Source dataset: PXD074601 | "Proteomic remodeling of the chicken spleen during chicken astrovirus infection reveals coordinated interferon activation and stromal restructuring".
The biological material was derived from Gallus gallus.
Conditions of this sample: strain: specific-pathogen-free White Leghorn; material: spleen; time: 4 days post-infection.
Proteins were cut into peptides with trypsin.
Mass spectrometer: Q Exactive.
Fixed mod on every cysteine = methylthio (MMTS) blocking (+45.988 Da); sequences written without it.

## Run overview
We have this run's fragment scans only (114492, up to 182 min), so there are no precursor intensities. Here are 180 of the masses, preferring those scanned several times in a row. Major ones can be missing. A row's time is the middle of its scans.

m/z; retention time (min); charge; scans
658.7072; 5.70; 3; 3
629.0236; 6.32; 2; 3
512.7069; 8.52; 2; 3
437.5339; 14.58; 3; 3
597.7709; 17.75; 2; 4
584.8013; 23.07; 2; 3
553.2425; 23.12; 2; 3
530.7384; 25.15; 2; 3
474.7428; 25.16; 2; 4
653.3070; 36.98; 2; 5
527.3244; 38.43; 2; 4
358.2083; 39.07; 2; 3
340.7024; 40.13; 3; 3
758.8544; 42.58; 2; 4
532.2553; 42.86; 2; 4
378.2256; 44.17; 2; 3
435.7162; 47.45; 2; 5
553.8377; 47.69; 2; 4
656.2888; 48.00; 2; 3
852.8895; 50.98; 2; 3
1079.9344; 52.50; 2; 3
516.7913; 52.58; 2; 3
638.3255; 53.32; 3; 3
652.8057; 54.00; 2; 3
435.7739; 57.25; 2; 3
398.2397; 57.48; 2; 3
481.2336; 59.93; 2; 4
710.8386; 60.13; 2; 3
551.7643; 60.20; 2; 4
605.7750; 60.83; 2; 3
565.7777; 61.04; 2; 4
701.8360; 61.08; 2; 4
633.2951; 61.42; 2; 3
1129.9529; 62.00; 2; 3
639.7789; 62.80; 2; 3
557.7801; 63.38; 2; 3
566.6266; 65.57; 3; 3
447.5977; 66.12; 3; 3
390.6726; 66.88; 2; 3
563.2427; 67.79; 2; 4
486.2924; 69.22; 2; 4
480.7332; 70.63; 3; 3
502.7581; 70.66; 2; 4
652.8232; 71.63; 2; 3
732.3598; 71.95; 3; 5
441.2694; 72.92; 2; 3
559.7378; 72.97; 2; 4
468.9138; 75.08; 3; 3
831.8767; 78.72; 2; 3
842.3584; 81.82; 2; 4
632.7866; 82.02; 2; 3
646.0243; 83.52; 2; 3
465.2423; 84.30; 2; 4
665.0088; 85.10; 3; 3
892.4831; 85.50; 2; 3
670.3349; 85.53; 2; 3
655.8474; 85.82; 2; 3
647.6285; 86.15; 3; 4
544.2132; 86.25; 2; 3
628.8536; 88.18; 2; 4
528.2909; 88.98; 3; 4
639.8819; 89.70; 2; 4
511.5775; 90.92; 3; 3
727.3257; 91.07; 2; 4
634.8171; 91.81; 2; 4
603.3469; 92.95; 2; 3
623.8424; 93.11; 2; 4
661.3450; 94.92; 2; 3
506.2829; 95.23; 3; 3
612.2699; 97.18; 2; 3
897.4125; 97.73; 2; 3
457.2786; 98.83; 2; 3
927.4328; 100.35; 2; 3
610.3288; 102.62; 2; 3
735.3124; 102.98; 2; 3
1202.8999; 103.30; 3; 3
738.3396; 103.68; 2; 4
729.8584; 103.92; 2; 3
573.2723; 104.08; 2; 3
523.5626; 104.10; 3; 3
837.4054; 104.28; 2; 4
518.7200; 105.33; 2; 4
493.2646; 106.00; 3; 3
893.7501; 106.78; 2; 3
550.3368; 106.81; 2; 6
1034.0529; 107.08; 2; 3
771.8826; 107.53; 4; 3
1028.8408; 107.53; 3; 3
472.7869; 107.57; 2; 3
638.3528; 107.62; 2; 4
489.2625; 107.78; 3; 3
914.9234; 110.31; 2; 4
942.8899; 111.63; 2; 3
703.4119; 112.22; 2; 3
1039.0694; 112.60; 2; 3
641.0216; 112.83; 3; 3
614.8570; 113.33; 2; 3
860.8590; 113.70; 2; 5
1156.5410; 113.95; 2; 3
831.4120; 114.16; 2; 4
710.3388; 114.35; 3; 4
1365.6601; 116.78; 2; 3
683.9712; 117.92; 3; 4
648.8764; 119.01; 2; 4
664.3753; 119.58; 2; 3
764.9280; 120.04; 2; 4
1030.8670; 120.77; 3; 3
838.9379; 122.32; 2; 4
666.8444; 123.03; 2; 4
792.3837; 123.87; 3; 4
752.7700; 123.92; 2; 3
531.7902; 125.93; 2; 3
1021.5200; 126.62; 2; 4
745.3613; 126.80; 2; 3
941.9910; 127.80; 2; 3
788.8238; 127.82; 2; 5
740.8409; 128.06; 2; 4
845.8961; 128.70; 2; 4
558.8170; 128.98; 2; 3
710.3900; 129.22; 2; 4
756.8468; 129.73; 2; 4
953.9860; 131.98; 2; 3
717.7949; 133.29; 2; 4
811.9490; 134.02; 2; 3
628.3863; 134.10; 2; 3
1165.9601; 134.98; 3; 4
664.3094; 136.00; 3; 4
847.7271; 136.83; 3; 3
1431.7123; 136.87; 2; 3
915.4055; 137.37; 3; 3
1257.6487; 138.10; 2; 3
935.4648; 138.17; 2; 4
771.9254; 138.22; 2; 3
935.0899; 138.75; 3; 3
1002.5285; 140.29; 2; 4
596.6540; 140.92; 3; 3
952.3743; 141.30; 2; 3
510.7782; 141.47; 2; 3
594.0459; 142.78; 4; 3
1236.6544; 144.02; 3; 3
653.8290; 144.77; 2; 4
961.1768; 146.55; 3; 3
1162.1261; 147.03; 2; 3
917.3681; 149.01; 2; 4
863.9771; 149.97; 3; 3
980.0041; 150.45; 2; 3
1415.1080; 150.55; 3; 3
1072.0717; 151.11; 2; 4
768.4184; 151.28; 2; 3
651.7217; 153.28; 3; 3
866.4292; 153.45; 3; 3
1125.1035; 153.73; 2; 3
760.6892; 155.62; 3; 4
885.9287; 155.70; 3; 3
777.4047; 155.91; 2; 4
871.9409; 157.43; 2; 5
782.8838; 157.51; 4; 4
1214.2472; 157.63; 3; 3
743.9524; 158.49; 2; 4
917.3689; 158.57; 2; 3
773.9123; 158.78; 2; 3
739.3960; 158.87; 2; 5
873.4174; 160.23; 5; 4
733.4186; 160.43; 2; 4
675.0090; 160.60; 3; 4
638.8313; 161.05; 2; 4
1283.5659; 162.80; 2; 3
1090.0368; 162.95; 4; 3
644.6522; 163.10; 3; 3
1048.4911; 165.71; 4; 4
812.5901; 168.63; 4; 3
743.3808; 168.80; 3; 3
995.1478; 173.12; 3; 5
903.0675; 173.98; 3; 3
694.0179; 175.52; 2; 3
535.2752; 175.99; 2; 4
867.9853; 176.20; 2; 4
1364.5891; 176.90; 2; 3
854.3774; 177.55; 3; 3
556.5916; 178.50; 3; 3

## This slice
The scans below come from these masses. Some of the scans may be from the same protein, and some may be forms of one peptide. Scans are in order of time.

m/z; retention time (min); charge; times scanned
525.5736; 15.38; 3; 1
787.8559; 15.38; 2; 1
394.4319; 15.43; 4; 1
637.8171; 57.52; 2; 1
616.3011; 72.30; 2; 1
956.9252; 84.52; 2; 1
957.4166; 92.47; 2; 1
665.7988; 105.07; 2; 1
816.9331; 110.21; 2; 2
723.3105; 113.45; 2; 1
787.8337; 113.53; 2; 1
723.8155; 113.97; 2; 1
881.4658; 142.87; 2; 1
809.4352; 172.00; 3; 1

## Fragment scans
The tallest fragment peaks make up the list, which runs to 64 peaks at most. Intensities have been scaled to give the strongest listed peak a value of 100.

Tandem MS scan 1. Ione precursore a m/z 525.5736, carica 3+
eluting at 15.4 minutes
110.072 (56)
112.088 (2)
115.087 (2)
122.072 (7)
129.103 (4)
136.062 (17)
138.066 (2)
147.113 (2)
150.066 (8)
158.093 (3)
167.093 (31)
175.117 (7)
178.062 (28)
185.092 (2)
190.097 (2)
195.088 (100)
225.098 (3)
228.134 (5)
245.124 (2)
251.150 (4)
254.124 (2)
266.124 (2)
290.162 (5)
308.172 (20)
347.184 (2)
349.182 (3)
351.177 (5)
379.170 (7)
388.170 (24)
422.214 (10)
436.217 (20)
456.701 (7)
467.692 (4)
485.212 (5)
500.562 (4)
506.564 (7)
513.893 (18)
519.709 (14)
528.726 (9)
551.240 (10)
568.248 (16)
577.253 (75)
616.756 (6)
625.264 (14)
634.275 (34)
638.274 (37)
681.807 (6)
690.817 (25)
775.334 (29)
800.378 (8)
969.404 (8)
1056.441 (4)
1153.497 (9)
Peak annotations: 195.088 b2 | 577.253 y11++ | 110.072 imm(H) | 638.274 y6 | 634.275 y12++ | 167.093 a2 | 775.334 y7 | 690.817 y13++ | 388.170 y7++ | 436.217 y4 | 308.172 b3 | 568.248 y11-H2O++ | 625.264 y12-H2O++ | 422.214 b4 | 551.240 y5 | 1153.497 y11 | 528.726 y10++ | 969.404 y9 | 800.378 b8 | 456.701 y8++ | 379.170 y7-H2O++ | 506.564 y14+++ | 175.117 y1 | 681.807 y13-H2O++ | 485.212 y9++ | 290.162 b3-H2O | 228.134 int LN | 1056.441 y10 | 251.150 int HL | 225.098 int HS | 158.093 y1-NH3 | 349.182 y3 | 112.088 imm(R-NH3) | 185.092 int PS | 245.124 y2-NH3
Peptide call: GHLNPSGHHSDSSSR
P(correct): 99%

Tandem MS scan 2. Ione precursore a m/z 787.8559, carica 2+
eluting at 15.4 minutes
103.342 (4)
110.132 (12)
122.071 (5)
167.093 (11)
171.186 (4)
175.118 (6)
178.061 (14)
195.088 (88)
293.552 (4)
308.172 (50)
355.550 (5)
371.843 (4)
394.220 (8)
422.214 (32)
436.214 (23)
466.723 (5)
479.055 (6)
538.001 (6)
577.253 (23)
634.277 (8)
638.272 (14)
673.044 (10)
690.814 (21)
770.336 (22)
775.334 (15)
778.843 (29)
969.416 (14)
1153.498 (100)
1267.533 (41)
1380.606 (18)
Same neutral mass as scan 1, in a different charge state and at about the same time. Recurring here: scan 1's y4, y6, y7, y9, y11, y11++, y12++ and y13++.
Peak annotations: 1153.498 y11 | 195.088 b2 | 308.172 b3 | 1267.533 y12 | 422.214 b4 | 778.843 precursor-H2O++ | 577.253 y11++ | 436.214 y4 | 690.814 y13++ | 1380.606 y13 | 775.334 y7 | 638.272 y6 | 969.416 y9 | 167.093 a2 | 634.277 y12++ | 394.220 a4 | 175.118 y1
Peptide call: GHLNPSGHHSDSSSR
P(correct): 99%

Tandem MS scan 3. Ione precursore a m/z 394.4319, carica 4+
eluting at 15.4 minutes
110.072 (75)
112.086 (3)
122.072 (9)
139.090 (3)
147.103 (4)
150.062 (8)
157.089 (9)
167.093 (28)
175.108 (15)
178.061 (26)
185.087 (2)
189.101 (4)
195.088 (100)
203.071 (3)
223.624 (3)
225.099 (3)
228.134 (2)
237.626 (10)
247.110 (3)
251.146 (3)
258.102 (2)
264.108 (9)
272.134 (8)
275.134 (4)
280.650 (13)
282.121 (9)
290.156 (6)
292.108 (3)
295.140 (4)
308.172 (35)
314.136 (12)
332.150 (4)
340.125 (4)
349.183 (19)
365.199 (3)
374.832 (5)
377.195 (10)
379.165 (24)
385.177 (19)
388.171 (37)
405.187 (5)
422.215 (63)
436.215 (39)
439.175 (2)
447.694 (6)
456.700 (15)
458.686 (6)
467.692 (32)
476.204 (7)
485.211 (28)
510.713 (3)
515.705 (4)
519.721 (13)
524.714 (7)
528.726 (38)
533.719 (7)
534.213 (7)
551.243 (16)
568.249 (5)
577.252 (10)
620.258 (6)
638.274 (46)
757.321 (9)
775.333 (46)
The same neutral mass as scan 1, at another charge and at about the same time. Recurring here: scan 1's y5, y6, y7, y7++, y8++, y9++, y10++ and y11++.
Peak annotations: 195.088 b2 | 110.072 imm(H) | 422.215 b4 | 775.333 y7 | 638.274 y6 | 436.215 y4 | 528.726 y10++ | 388.171 y7++ | 308.172 b3 | 167.093 a2 | 485.211 y9++ | 379.165 y7-H2O++ | 349.183 y3 | 551.243 y5 | 456.700 y8++ | 519.721 y10-H2O++ | 577.252 y11++ | 282.121 int SGH | 264.108 int SGH-H2O | 757.321 y7-H2O | 534.213 y5-NH3 | 476.204 y9-H2O++ | 620.258 y6-H2O | 447.694 y8-H2O++ | 568.249 y11-H2O++ | 405.187 b4-NH3 | 295.140 b6-NH3++ | 340.125 int HSD | 225.099 int HS | 112.086 imm(R-NH3) | 228.134 int LN
Peptide call: GHLNPSGHHSDSSSR
P(correct): 99%

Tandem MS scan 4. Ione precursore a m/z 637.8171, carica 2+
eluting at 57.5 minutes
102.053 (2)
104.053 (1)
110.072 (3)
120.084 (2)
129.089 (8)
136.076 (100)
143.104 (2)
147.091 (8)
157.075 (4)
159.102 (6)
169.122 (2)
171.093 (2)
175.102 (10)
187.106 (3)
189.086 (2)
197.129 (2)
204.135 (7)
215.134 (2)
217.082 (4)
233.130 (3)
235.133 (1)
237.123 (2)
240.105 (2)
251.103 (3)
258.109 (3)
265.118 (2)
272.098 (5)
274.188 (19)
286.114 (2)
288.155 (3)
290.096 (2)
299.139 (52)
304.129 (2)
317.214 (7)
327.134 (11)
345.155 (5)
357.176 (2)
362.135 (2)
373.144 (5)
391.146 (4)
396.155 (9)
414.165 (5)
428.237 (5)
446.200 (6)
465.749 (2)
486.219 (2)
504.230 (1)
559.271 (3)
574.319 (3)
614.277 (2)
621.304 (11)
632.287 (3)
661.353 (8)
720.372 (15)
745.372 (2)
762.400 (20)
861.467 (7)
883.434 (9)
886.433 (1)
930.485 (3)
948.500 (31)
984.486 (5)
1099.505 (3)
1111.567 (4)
Peak annotations: 136.076 imm(Y) | 299.139 a2 | 948.500 y9 | 762.400 y7 | 327.134 b2 | 396.155 b3-H2O | 661.353 y6 | 317.214 y3 | 204.135 y2 | 861.467 y8 | 414.165 b3 | 217.082 int SE | 1111.567 y10 | 187.106 y2-NH3 | 574.319 y5 | 258.109 int EQ | 930.485 y9-H2O | 288.155 int SVT | 251.103 int YS | 189.086 int TS | 745.372 y7-NH3 | 614.277 b5 | 465.749 y9-H2O++
Peptide call: YYSVTSEQLGK
P(correct): 99%

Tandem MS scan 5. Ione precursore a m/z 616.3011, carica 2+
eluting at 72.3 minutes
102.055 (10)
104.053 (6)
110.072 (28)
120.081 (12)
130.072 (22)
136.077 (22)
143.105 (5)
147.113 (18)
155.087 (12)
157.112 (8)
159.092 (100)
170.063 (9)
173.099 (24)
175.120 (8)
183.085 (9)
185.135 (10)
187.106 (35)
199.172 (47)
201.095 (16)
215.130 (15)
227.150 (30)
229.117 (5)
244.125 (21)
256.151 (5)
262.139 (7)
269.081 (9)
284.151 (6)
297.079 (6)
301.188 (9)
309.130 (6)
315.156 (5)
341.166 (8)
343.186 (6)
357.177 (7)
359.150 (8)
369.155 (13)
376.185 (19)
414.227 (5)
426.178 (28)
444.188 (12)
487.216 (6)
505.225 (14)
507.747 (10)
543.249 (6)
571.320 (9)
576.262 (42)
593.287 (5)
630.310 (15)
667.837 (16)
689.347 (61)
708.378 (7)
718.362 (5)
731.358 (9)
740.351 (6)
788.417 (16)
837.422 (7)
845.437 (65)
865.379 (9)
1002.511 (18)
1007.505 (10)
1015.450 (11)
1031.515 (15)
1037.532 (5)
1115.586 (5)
Peak annotations: 159.092 imm(W) | 845.437 y8 | 689.347 y6 | 576.262 y5 | 426.178 b4-H2O | 376.185 y3 | 147.113 y1 | 788.417 y7 | 1031.515 y9 | 505.225 y4 | 369.155 b3-H2O | 444.188 b4 | 102.055 a1 | 507.747 y9-NH3++ | 262.139 y2 | 487.216 y4-H2O
Peptide call: EAWGVIAENDK
P(correct): 99%

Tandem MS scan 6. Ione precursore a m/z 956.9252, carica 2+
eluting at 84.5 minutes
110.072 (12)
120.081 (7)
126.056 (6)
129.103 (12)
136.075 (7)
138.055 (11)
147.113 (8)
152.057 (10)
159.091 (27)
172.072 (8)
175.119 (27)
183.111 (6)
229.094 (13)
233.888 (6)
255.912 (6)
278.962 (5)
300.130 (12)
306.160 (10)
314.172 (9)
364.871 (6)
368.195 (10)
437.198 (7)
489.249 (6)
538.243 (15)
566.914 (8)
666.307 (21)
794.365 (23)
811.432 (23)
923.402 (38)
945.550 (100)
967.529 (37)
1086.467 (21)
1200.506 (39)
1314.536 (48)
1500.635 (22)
Peak annotations: 1314.536 y10 | 1200.506 y9 | 923.402 y7 | 175.119 y1 | 159.091 imm(W) | 794.365 y6 | 1500.635 y11 | 666.307 y5 | 1086.467 y8 | 538.243 y4 | 229.094 int NN | 300.130 int NGGA | 306.160 y2 | 172.072 int NG | 437.198 y3 | 136.075 imm(Y)
Peptide call: LNGGAWNNYEQQTMMR
P(correct): 99%

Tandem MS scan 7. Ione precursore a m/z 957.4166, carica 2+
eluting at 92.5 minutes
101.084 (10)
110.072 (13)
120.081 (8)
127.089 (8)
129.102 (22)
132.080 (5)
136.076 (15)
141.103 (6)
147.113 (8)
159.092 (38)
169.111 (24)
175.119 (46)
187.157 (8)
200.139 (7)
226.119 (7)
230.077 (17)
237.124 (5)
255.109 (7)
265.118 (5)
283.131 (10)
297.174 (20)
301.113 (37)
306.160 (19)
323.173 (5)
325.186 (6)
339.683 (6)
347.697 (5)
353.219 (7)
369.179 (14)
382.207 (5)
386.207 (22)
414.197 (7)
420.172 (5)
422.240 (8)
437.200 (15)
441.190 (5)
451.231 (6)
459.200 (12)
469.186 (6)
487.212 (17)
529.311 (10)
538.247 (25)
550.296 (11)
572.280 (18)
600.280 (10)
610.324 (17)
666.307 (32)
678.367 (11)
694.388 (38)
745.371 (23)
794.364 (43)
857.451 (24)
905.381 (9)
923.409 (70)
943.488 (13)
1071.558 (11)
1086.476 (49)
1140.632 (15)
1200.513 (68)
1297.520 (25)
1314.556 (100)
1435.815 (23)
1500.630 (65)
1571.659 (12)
Relative to scan 6, this peptide measures about 0.98 Da heavier. Recurring here: scan 6's y4, y5, y6, y7, y8, y9, y10 and y11.
Peak annotations: 1314.556 y10 | 923.409 y7 | 1200.513 y9 | 1500.630 y11 | 1086.476 y8 | 175.119 y1 | 794.364 y6 | 159.092 imm(W) | 301.113 int N[Deamidated]GGA | 666.307 y5 | 538.247 y4 | 1297.520 y10-NH3 | 306.160 y2 | 572.280 a6 | 487.212 int EQQT | 230.077 int N[Deamidated]GG | 437.200 y3 | 136.076 imm(Y) | 1571.659 y12 | 600.280 b6 | 414.197 b5 | 420.172 y3-NH3
Peptide call: LN[Deamidated]GGAWNNYEQQTMMR
P(correct): 98%

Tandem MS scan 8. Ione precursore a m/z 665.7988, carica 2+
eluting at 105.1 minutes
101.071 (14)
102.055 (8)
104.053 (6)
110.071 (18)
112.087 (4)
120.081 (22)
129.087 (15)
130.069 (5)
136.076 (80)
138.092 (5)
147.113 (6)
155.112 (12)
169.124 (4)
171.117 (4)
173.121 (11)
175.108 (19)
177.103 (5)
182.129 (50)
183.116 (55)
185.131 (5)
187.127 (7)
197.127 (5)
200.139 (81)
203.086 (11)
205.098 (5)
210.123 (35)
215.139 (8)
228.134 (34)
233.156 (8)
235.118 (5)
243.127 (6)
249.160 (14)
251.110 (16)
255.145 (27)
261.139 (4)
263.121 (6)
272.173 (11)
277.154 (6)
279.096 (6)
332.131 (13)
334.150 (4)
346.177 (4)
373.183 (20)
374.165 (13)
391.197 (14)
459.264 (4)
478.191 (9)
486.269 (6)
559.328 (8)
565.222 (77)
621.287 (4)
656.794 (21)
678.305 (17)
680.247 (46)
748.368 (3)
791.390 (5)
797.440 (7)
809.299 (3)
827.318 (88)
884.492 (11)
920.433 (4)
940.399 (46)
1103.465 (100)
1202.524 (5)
Peak annotations: 1103.465 y9 | 827.318 y7 | 200.139 a2 | 136.076 imm(Y) | 565.222 y5 | 680.247 y6 | 940.399 y8 | 210.123 b2-H2O | 228.134 b2 | 255.145 y2-NH3 | 120.081 imm(F) | 656.794 precursor-H2O++ | 373.183 b3-H2O | 391.197 b3 | 249.160 int YL-CO | 101.071 a1 | 272.173 y2 | 478.191 y4 | 486.269 b4-H2O | 277.154 int YL | 1202.524 y10 | 112.087 imm(R-NH3) | 748.368 b6-H2O | 809.299 y7-H2O
Peptide call: QVYLFDSGCPR
P(correct): 99%

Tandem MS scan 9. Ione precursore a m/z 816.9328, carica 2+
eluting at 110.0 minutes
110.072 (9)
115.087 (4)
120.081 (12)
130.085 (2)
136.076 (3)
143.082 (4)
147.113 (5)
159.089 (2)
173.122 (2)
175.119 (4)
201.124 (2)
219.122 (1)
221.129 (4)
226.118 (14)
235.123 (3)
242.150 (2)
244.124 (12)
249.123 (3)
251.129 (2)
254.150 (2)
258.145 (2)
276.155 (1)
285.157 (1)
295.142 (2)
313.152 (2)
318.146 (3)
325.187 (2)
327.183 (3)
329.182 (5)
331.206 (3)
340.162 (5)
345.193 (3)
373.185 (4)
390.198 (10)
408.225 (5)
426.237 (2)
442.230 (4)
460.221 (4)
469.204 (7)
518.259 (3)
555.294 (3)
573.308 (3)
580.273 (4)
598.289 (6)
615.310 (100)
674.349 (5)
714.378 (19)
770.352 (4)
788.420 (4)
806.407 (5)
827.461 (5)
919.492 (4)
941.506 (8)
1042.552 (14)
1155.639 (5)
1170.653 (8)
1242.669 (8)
Peak annotations: 615.310 y5 | 714.378 y6 | 1042.552 y9 | 226.118 b3-H2O | 120.081 imm(F) | 390.198 y3 | 1242.669 y11 | 941.506 y8 | 469.204 int PQNE | 598.289 y5-NH3 | 147.113 y1 | 806.407 b8 | 1155.639 y10 | 340.162 int PQN | 827.461 y7 | 329.182 int LTN | 674.349 b7-H2O | 143.082 b2 | 221.129 int TF-CO | 373.185 b4-H2O | 919.492 b9 | 115.087 a2 | 460.221 b5-H2O | 573.308 b6-H2O | 249.123 int TF | 518.259 y4 | 325.187 int VPQ | 201.124 int SL | 258.145 y2-H2O | 130.085 y1-NH3 | 276.155 y2
Peptide call: AATFSLTNIVPQNEK
P(correct): 99%

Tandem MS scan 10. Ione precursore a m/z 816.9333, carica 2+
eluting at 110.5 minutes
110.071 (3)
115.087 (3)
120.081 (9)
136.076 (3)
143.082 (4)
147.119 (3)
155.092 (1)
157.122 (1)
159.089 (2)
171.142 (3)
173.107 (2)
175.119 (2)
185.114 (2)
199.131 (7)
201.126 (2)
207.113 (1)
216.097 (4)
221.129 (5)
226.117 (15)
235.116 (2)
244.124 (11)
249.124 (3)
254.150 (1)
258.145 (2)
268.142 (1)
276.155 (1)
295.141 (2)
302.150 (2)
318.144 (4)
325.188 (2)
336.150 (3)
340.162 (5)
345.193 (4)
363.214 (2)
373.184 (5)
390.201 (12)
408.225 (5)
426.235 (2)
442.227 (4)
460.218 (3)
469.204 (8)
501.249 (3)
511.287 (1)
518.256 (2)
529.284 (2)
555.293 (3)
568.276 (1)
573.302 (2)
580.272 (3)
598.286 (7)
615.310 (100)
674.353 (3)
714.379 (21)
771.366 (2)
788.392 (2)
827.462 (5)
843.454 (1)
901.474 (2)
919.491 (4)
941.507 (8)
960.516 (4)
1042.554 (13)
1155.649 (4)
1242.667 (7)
Same precursor as scan 9. Recurring here: that scan's y4, y5, y6, y7, y8, y9, y10 and y11.
Peak annotations: 615.310 y5 | 714.379 y6 | 226.117 b3-H2O | 1042.554 y9 | 390.201 y3 | 120.081 imm(F) | 469.204 int PQNE | 941.507 y8 | 1242.667 y11 | 598.286 y5-NH3 | 221.129 int TF-CO | 373.184 b4-H2O | 340.162 int PQN | 827.462 y7 | 1155.649 y10 | 919.491 b9 | 143.082 b2 | 216.097 int TN | 115.087 a2 | 460.218 b5-H2O | 249.124 int TF | 674.353 b7-H2O | 518.256 y4 | 788.392 b8-H2O | 573.302 b6-H2O | 901.474 b9-H2O | 258.145 y2-H2O | 325.188 int VPQ | 276.155 y2
Peptide call: AATFSLTNIVPQNEK
P(correct): 99%

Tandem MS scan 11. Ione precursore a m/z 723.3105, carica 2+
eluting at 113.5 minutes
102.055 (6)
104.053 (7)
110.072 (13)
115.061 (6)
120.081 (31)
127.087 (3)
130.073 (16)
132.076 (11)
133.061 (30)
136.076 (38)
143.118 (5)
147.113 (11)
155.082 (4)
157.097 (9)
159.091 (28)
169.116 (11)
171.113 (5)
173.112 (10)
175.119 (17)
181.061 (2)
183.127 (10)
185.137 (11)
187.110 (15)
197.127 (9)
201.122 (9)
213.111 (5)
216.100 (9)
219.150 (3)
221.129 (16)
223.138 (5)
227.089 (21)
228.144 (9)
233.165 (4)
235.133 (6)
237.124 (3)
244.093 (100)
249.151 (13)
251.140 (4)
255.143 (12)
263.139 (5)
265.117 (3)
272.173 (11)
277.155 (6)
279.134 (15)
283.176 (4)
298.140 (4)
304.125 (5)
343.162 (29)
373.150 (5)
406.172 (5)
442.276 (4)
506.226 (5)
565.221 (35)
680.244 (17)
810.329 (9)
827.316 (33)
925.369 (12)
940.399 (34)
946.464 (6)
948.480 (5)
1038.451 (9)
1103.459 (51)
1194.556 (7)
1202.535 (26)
Compared with scan 8, the neutral mass is about 115.02 Da heavier. Recurring here: that scan's y2, y5, y6, y7, y8, y9 and y10. Moved by the same mass: that scan's b2 to 343.162 (b3 here), b3 to 506.226 (b4 here).
Peak annotations: 244.093 b2 | 1103.459 y9 | 136.076 imm(Y) | 565.221 y5 | 940.399 y8 | 827.316 y7 | 120.081 imm(F) | 343.162 b3 | 1202.535 y10 | 680.244 y6 | 175.119 y1 | 255.143 y2-NH3 | 272.173 y2 | 216.100 a2 | 277.155 int YL | 263.139 int VY | 506.226 b4
Peptide call: DQVYLFDSGCPR
P(correct): 99%

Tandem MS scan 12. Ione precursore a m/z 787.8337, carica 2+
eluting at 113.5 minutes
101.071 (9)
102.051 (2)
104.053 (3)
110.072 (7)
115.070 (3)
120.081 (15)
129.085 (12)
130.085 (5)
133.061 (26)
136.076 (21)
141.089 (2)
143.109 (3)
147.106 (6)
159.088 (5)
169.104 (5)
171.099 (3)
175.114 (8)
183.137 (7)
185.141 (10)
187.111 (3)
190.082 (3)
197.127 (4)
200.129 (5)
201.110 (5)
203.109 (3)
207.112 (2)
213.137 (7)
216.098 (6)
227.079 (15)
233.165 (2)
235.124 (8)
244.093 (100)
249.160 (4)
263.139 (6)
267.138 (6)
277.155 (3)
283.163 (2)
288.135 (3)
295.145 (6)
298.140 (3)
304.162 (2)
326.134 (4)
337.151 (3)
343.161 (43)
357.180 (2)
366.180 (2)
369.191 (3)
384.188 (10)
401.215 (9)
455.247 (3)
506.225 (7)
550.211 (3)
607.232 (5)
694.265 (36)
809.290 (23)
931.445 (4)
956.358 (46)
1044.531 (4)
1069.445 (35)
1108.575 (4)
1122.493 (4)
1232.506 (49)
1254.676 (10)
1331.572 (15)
Relative to scan 11, this peptide measures about 129.05 Da heavier. Shared peaks include scan 11's b2, b3 and b4. Moved by the same mass: scan 11's y1 to 304.162 (y2 here), y2 to 401.215 (y3 here), y5 to 694.265 (y6 here), y6 to 809.290 (y7 here), y7 to 956.358 (y8 here).
Peak annotations: 244.093 b2 | 1232.506 y10 | 956.358 y8 | 343.161 b3 | 694.265 y6 | 1069.445 y9 | 809.290 y7 | 136.076 imm(Y) | 120.081 imm(F) | 1331.572 y11 | 384.188 y3-NH3 | 401.215 y3 | 101.071 imm(Q) | 506.225 b4 | 216.098 a2 | 263.139 int VY | 607.232 y5 | 326.134 b3-NH3 | 249.160 int YL-CO | 550.211 y4 | 277.155 int YL | 304.162 y2
Peptide call: DQVYLFDSGCPRE
P(correct): 99%

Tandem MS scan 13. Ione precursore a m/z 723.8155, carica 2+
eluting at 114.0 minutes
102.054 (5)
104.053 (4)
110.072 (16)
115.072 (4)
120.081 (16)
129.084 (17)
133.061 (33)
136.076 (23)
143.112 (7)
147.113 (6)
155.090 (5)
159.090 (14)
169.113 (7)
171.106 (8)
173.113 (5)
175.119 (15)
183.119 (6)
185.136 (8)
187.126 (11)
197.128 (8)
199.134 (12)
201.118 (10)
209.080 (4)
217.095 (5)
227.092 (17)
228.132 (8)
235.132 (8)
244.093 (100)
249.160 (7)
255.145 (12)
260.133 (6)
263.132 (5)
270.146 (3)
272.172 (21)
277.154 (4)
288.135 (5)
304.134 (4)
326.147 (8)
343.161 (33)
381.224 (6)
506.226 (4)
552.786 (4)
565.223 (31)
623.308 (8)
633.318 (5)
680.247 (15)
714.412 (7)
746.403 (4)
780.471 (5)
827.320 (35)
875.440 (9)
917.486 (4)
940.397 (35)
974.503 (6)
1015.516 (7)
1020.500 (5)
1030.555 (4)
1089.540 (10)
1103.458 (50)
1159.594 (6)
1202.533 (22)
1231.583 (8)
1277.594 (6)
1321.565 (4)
Peak annotations: 244.093 b2 | 1103.458 y9 | 827.320 y7 | 940.397 y8 | 343.161 b3 | 565.223 y5 | 136.076 imm(Y) | 1202.533 y10 | 272.172 y2 | 120.081 imm(F) | 680.247 y6 | 175.119 y1 | 255.145 y2-NH3 | 228.132 int QV | 249.160 int YL-CO | 277.154 int YL | 506.226 b4
Peptide call: DQVYLFDSGCPR at M+1
P(correct): 99%

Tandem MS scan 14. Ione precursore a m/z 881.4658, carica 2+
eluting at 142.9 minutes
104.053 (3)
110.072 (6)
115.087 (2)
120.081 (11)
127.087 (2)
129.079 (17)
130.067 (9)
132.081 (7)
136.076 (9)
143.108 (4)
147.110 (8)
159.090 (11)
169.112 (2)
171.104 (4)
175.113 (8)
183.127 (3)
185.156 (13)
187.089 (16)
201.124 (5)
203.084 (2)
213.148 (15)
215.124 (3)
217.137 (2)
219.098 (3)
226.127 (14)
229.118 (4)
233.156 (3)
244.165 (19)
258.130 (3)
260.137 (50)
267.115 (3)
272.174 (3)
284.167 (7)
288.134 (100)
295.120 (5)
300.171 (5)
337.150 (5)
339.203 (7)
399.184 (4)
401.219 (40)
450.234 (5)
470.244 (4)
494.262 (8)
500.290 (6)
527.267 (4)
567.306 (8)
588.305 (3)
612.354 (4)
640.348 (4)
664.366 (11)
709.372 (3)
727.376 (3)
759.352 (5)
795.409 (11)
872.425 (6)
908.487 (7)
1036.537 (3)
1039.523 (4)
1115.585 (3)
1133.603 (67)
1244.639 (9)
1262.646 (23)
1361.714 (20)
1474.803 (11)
Peak annotations: 288.134 b2 | 1133.603 y10 | 260.137 a2 | 401.219 b3 | 1262.646 y11 | 1361.714 y12 | 244.165 y2 | 159.090 imm(W) | 664.366 y6 | 1474.803 y13 | 795.409 y7 | 136.076 imm(Y) | 1244.639 y11-H2O | 494.262 y4 | 147.110 y1 | 567.306 y10++ | 339.203 int PQL | 908.487 y8 | 500.290 b4 | 300.171 int WL | 201.124 int LS | 640.348 int PQLMGL | 470.244 int PQLM | 229.118 int VE | 527.267 int PQLMG | 1115.585 y10-H2O | 272.174 int WL-CO | 1036.537 y9 | 104.053 imm(M)
Peptide call: TWLVEPQLMGLSYPK
P(correct): 99%

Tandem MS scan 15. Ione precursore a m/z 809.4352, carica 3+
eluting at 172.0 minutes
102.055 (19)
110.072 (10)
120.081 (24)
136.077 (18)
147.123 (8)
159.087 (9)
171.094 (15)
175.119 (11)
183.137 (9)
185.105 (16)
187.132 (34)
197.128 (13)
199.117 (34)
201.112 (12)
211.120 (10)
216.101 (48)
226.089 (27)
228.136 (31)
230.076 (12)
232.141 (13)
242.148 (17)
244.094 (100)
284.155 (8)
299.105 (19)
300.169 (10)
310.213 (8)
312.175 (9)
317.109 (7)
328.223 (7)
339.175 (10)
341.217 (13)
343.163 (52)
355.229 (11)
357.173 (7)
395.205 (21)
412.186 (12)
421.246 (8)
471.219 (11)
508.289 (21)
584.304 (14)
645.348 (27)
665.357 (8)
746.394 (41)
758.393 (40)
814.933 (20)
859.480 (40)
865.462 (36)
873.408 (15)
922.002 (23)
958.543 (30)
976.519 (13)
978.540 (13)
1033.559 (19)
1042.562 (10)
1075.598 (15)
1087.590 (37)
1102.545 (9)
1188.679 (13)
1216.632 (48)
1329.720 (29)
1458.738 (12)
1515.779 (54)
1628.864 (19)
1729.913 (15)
Peak annotations: 244.094 b2 | 1515.779 y13 | 343.163 b3 | 216.101 a2 | 1216.632 y10 | 746.394 y6 | 859.480 y7 | 758.393 y13++ | 1087.590 y9 | 865.462 y15++ | 228.136 int VQ | 958.543 y8 | 1329.720 y11 | 645.348 y5 | 922.002 y16++ | 395.205 y3 | 508.289 y4 | 814.933 y14++ | 102.055 imm(E) | 1628.864 y14 | 1033.559 y18-H2O++ | 136.077 imm(Y) | 242.148 int QL | 1729.913 y15 | 584.304 b5 | 341.217 int VQL | 232.141 y2 | 978.540 y17++ | 471.219 b4 | 175.119 y1 | 110.072 imm(H) | 1042.562 y18++ | 665.357 y11++ | 310.213 int LLT-H2O | 328.223 int LLT
Peptide call: NEVQLLTLGELEEVLTHLYGR
P(correct): 99%

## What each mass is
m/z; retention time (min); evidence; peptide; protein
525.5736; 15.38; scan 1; GHLNPSGHHSDSSSR; K123
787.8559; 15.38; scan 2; GHLNPSGHHSDSSSR; K123
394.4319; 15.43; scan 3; GHLNPSGHHSDSSSR; K123
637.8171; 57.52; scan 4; YYSVTSEQLGK; K123
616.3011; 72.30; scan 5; EAWGVIAENDK; K123
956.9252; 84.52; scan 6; LNGGAWNNYEQQTMMR; K123
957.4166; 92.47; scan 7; LN[Deamidated]GGAWNNYEQQTMMR; K123
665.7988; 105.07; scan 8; QVYLFDSGCPR; K123
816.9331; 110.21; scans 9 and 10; AATFSLTNIVPQNEK; K123
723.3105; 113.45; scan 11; DQVYLFDSGCPR; K123
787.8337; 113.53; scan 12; DQVYLFDSGCPRE; K123
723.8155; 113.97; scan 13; DQVYLFDSGCPR at M+1; K123
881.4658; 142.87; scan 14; TWLVEPQLMGLSYPK; K123
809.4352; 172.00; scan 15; NEVQLLTLGELEEVLTHLYGR; K123

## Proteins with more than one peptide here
- Scans 1, 2, 3, 4, 5, 6, 7, 8, 9, 10, 11, 12, 13, 14 and 15: 10 peptides of Endonuclease domain containing 1 (K123, A0A8V0XPK6). These scans cover residues 103-117, 128-138, 155-200 and 246-290 of its 290 residues.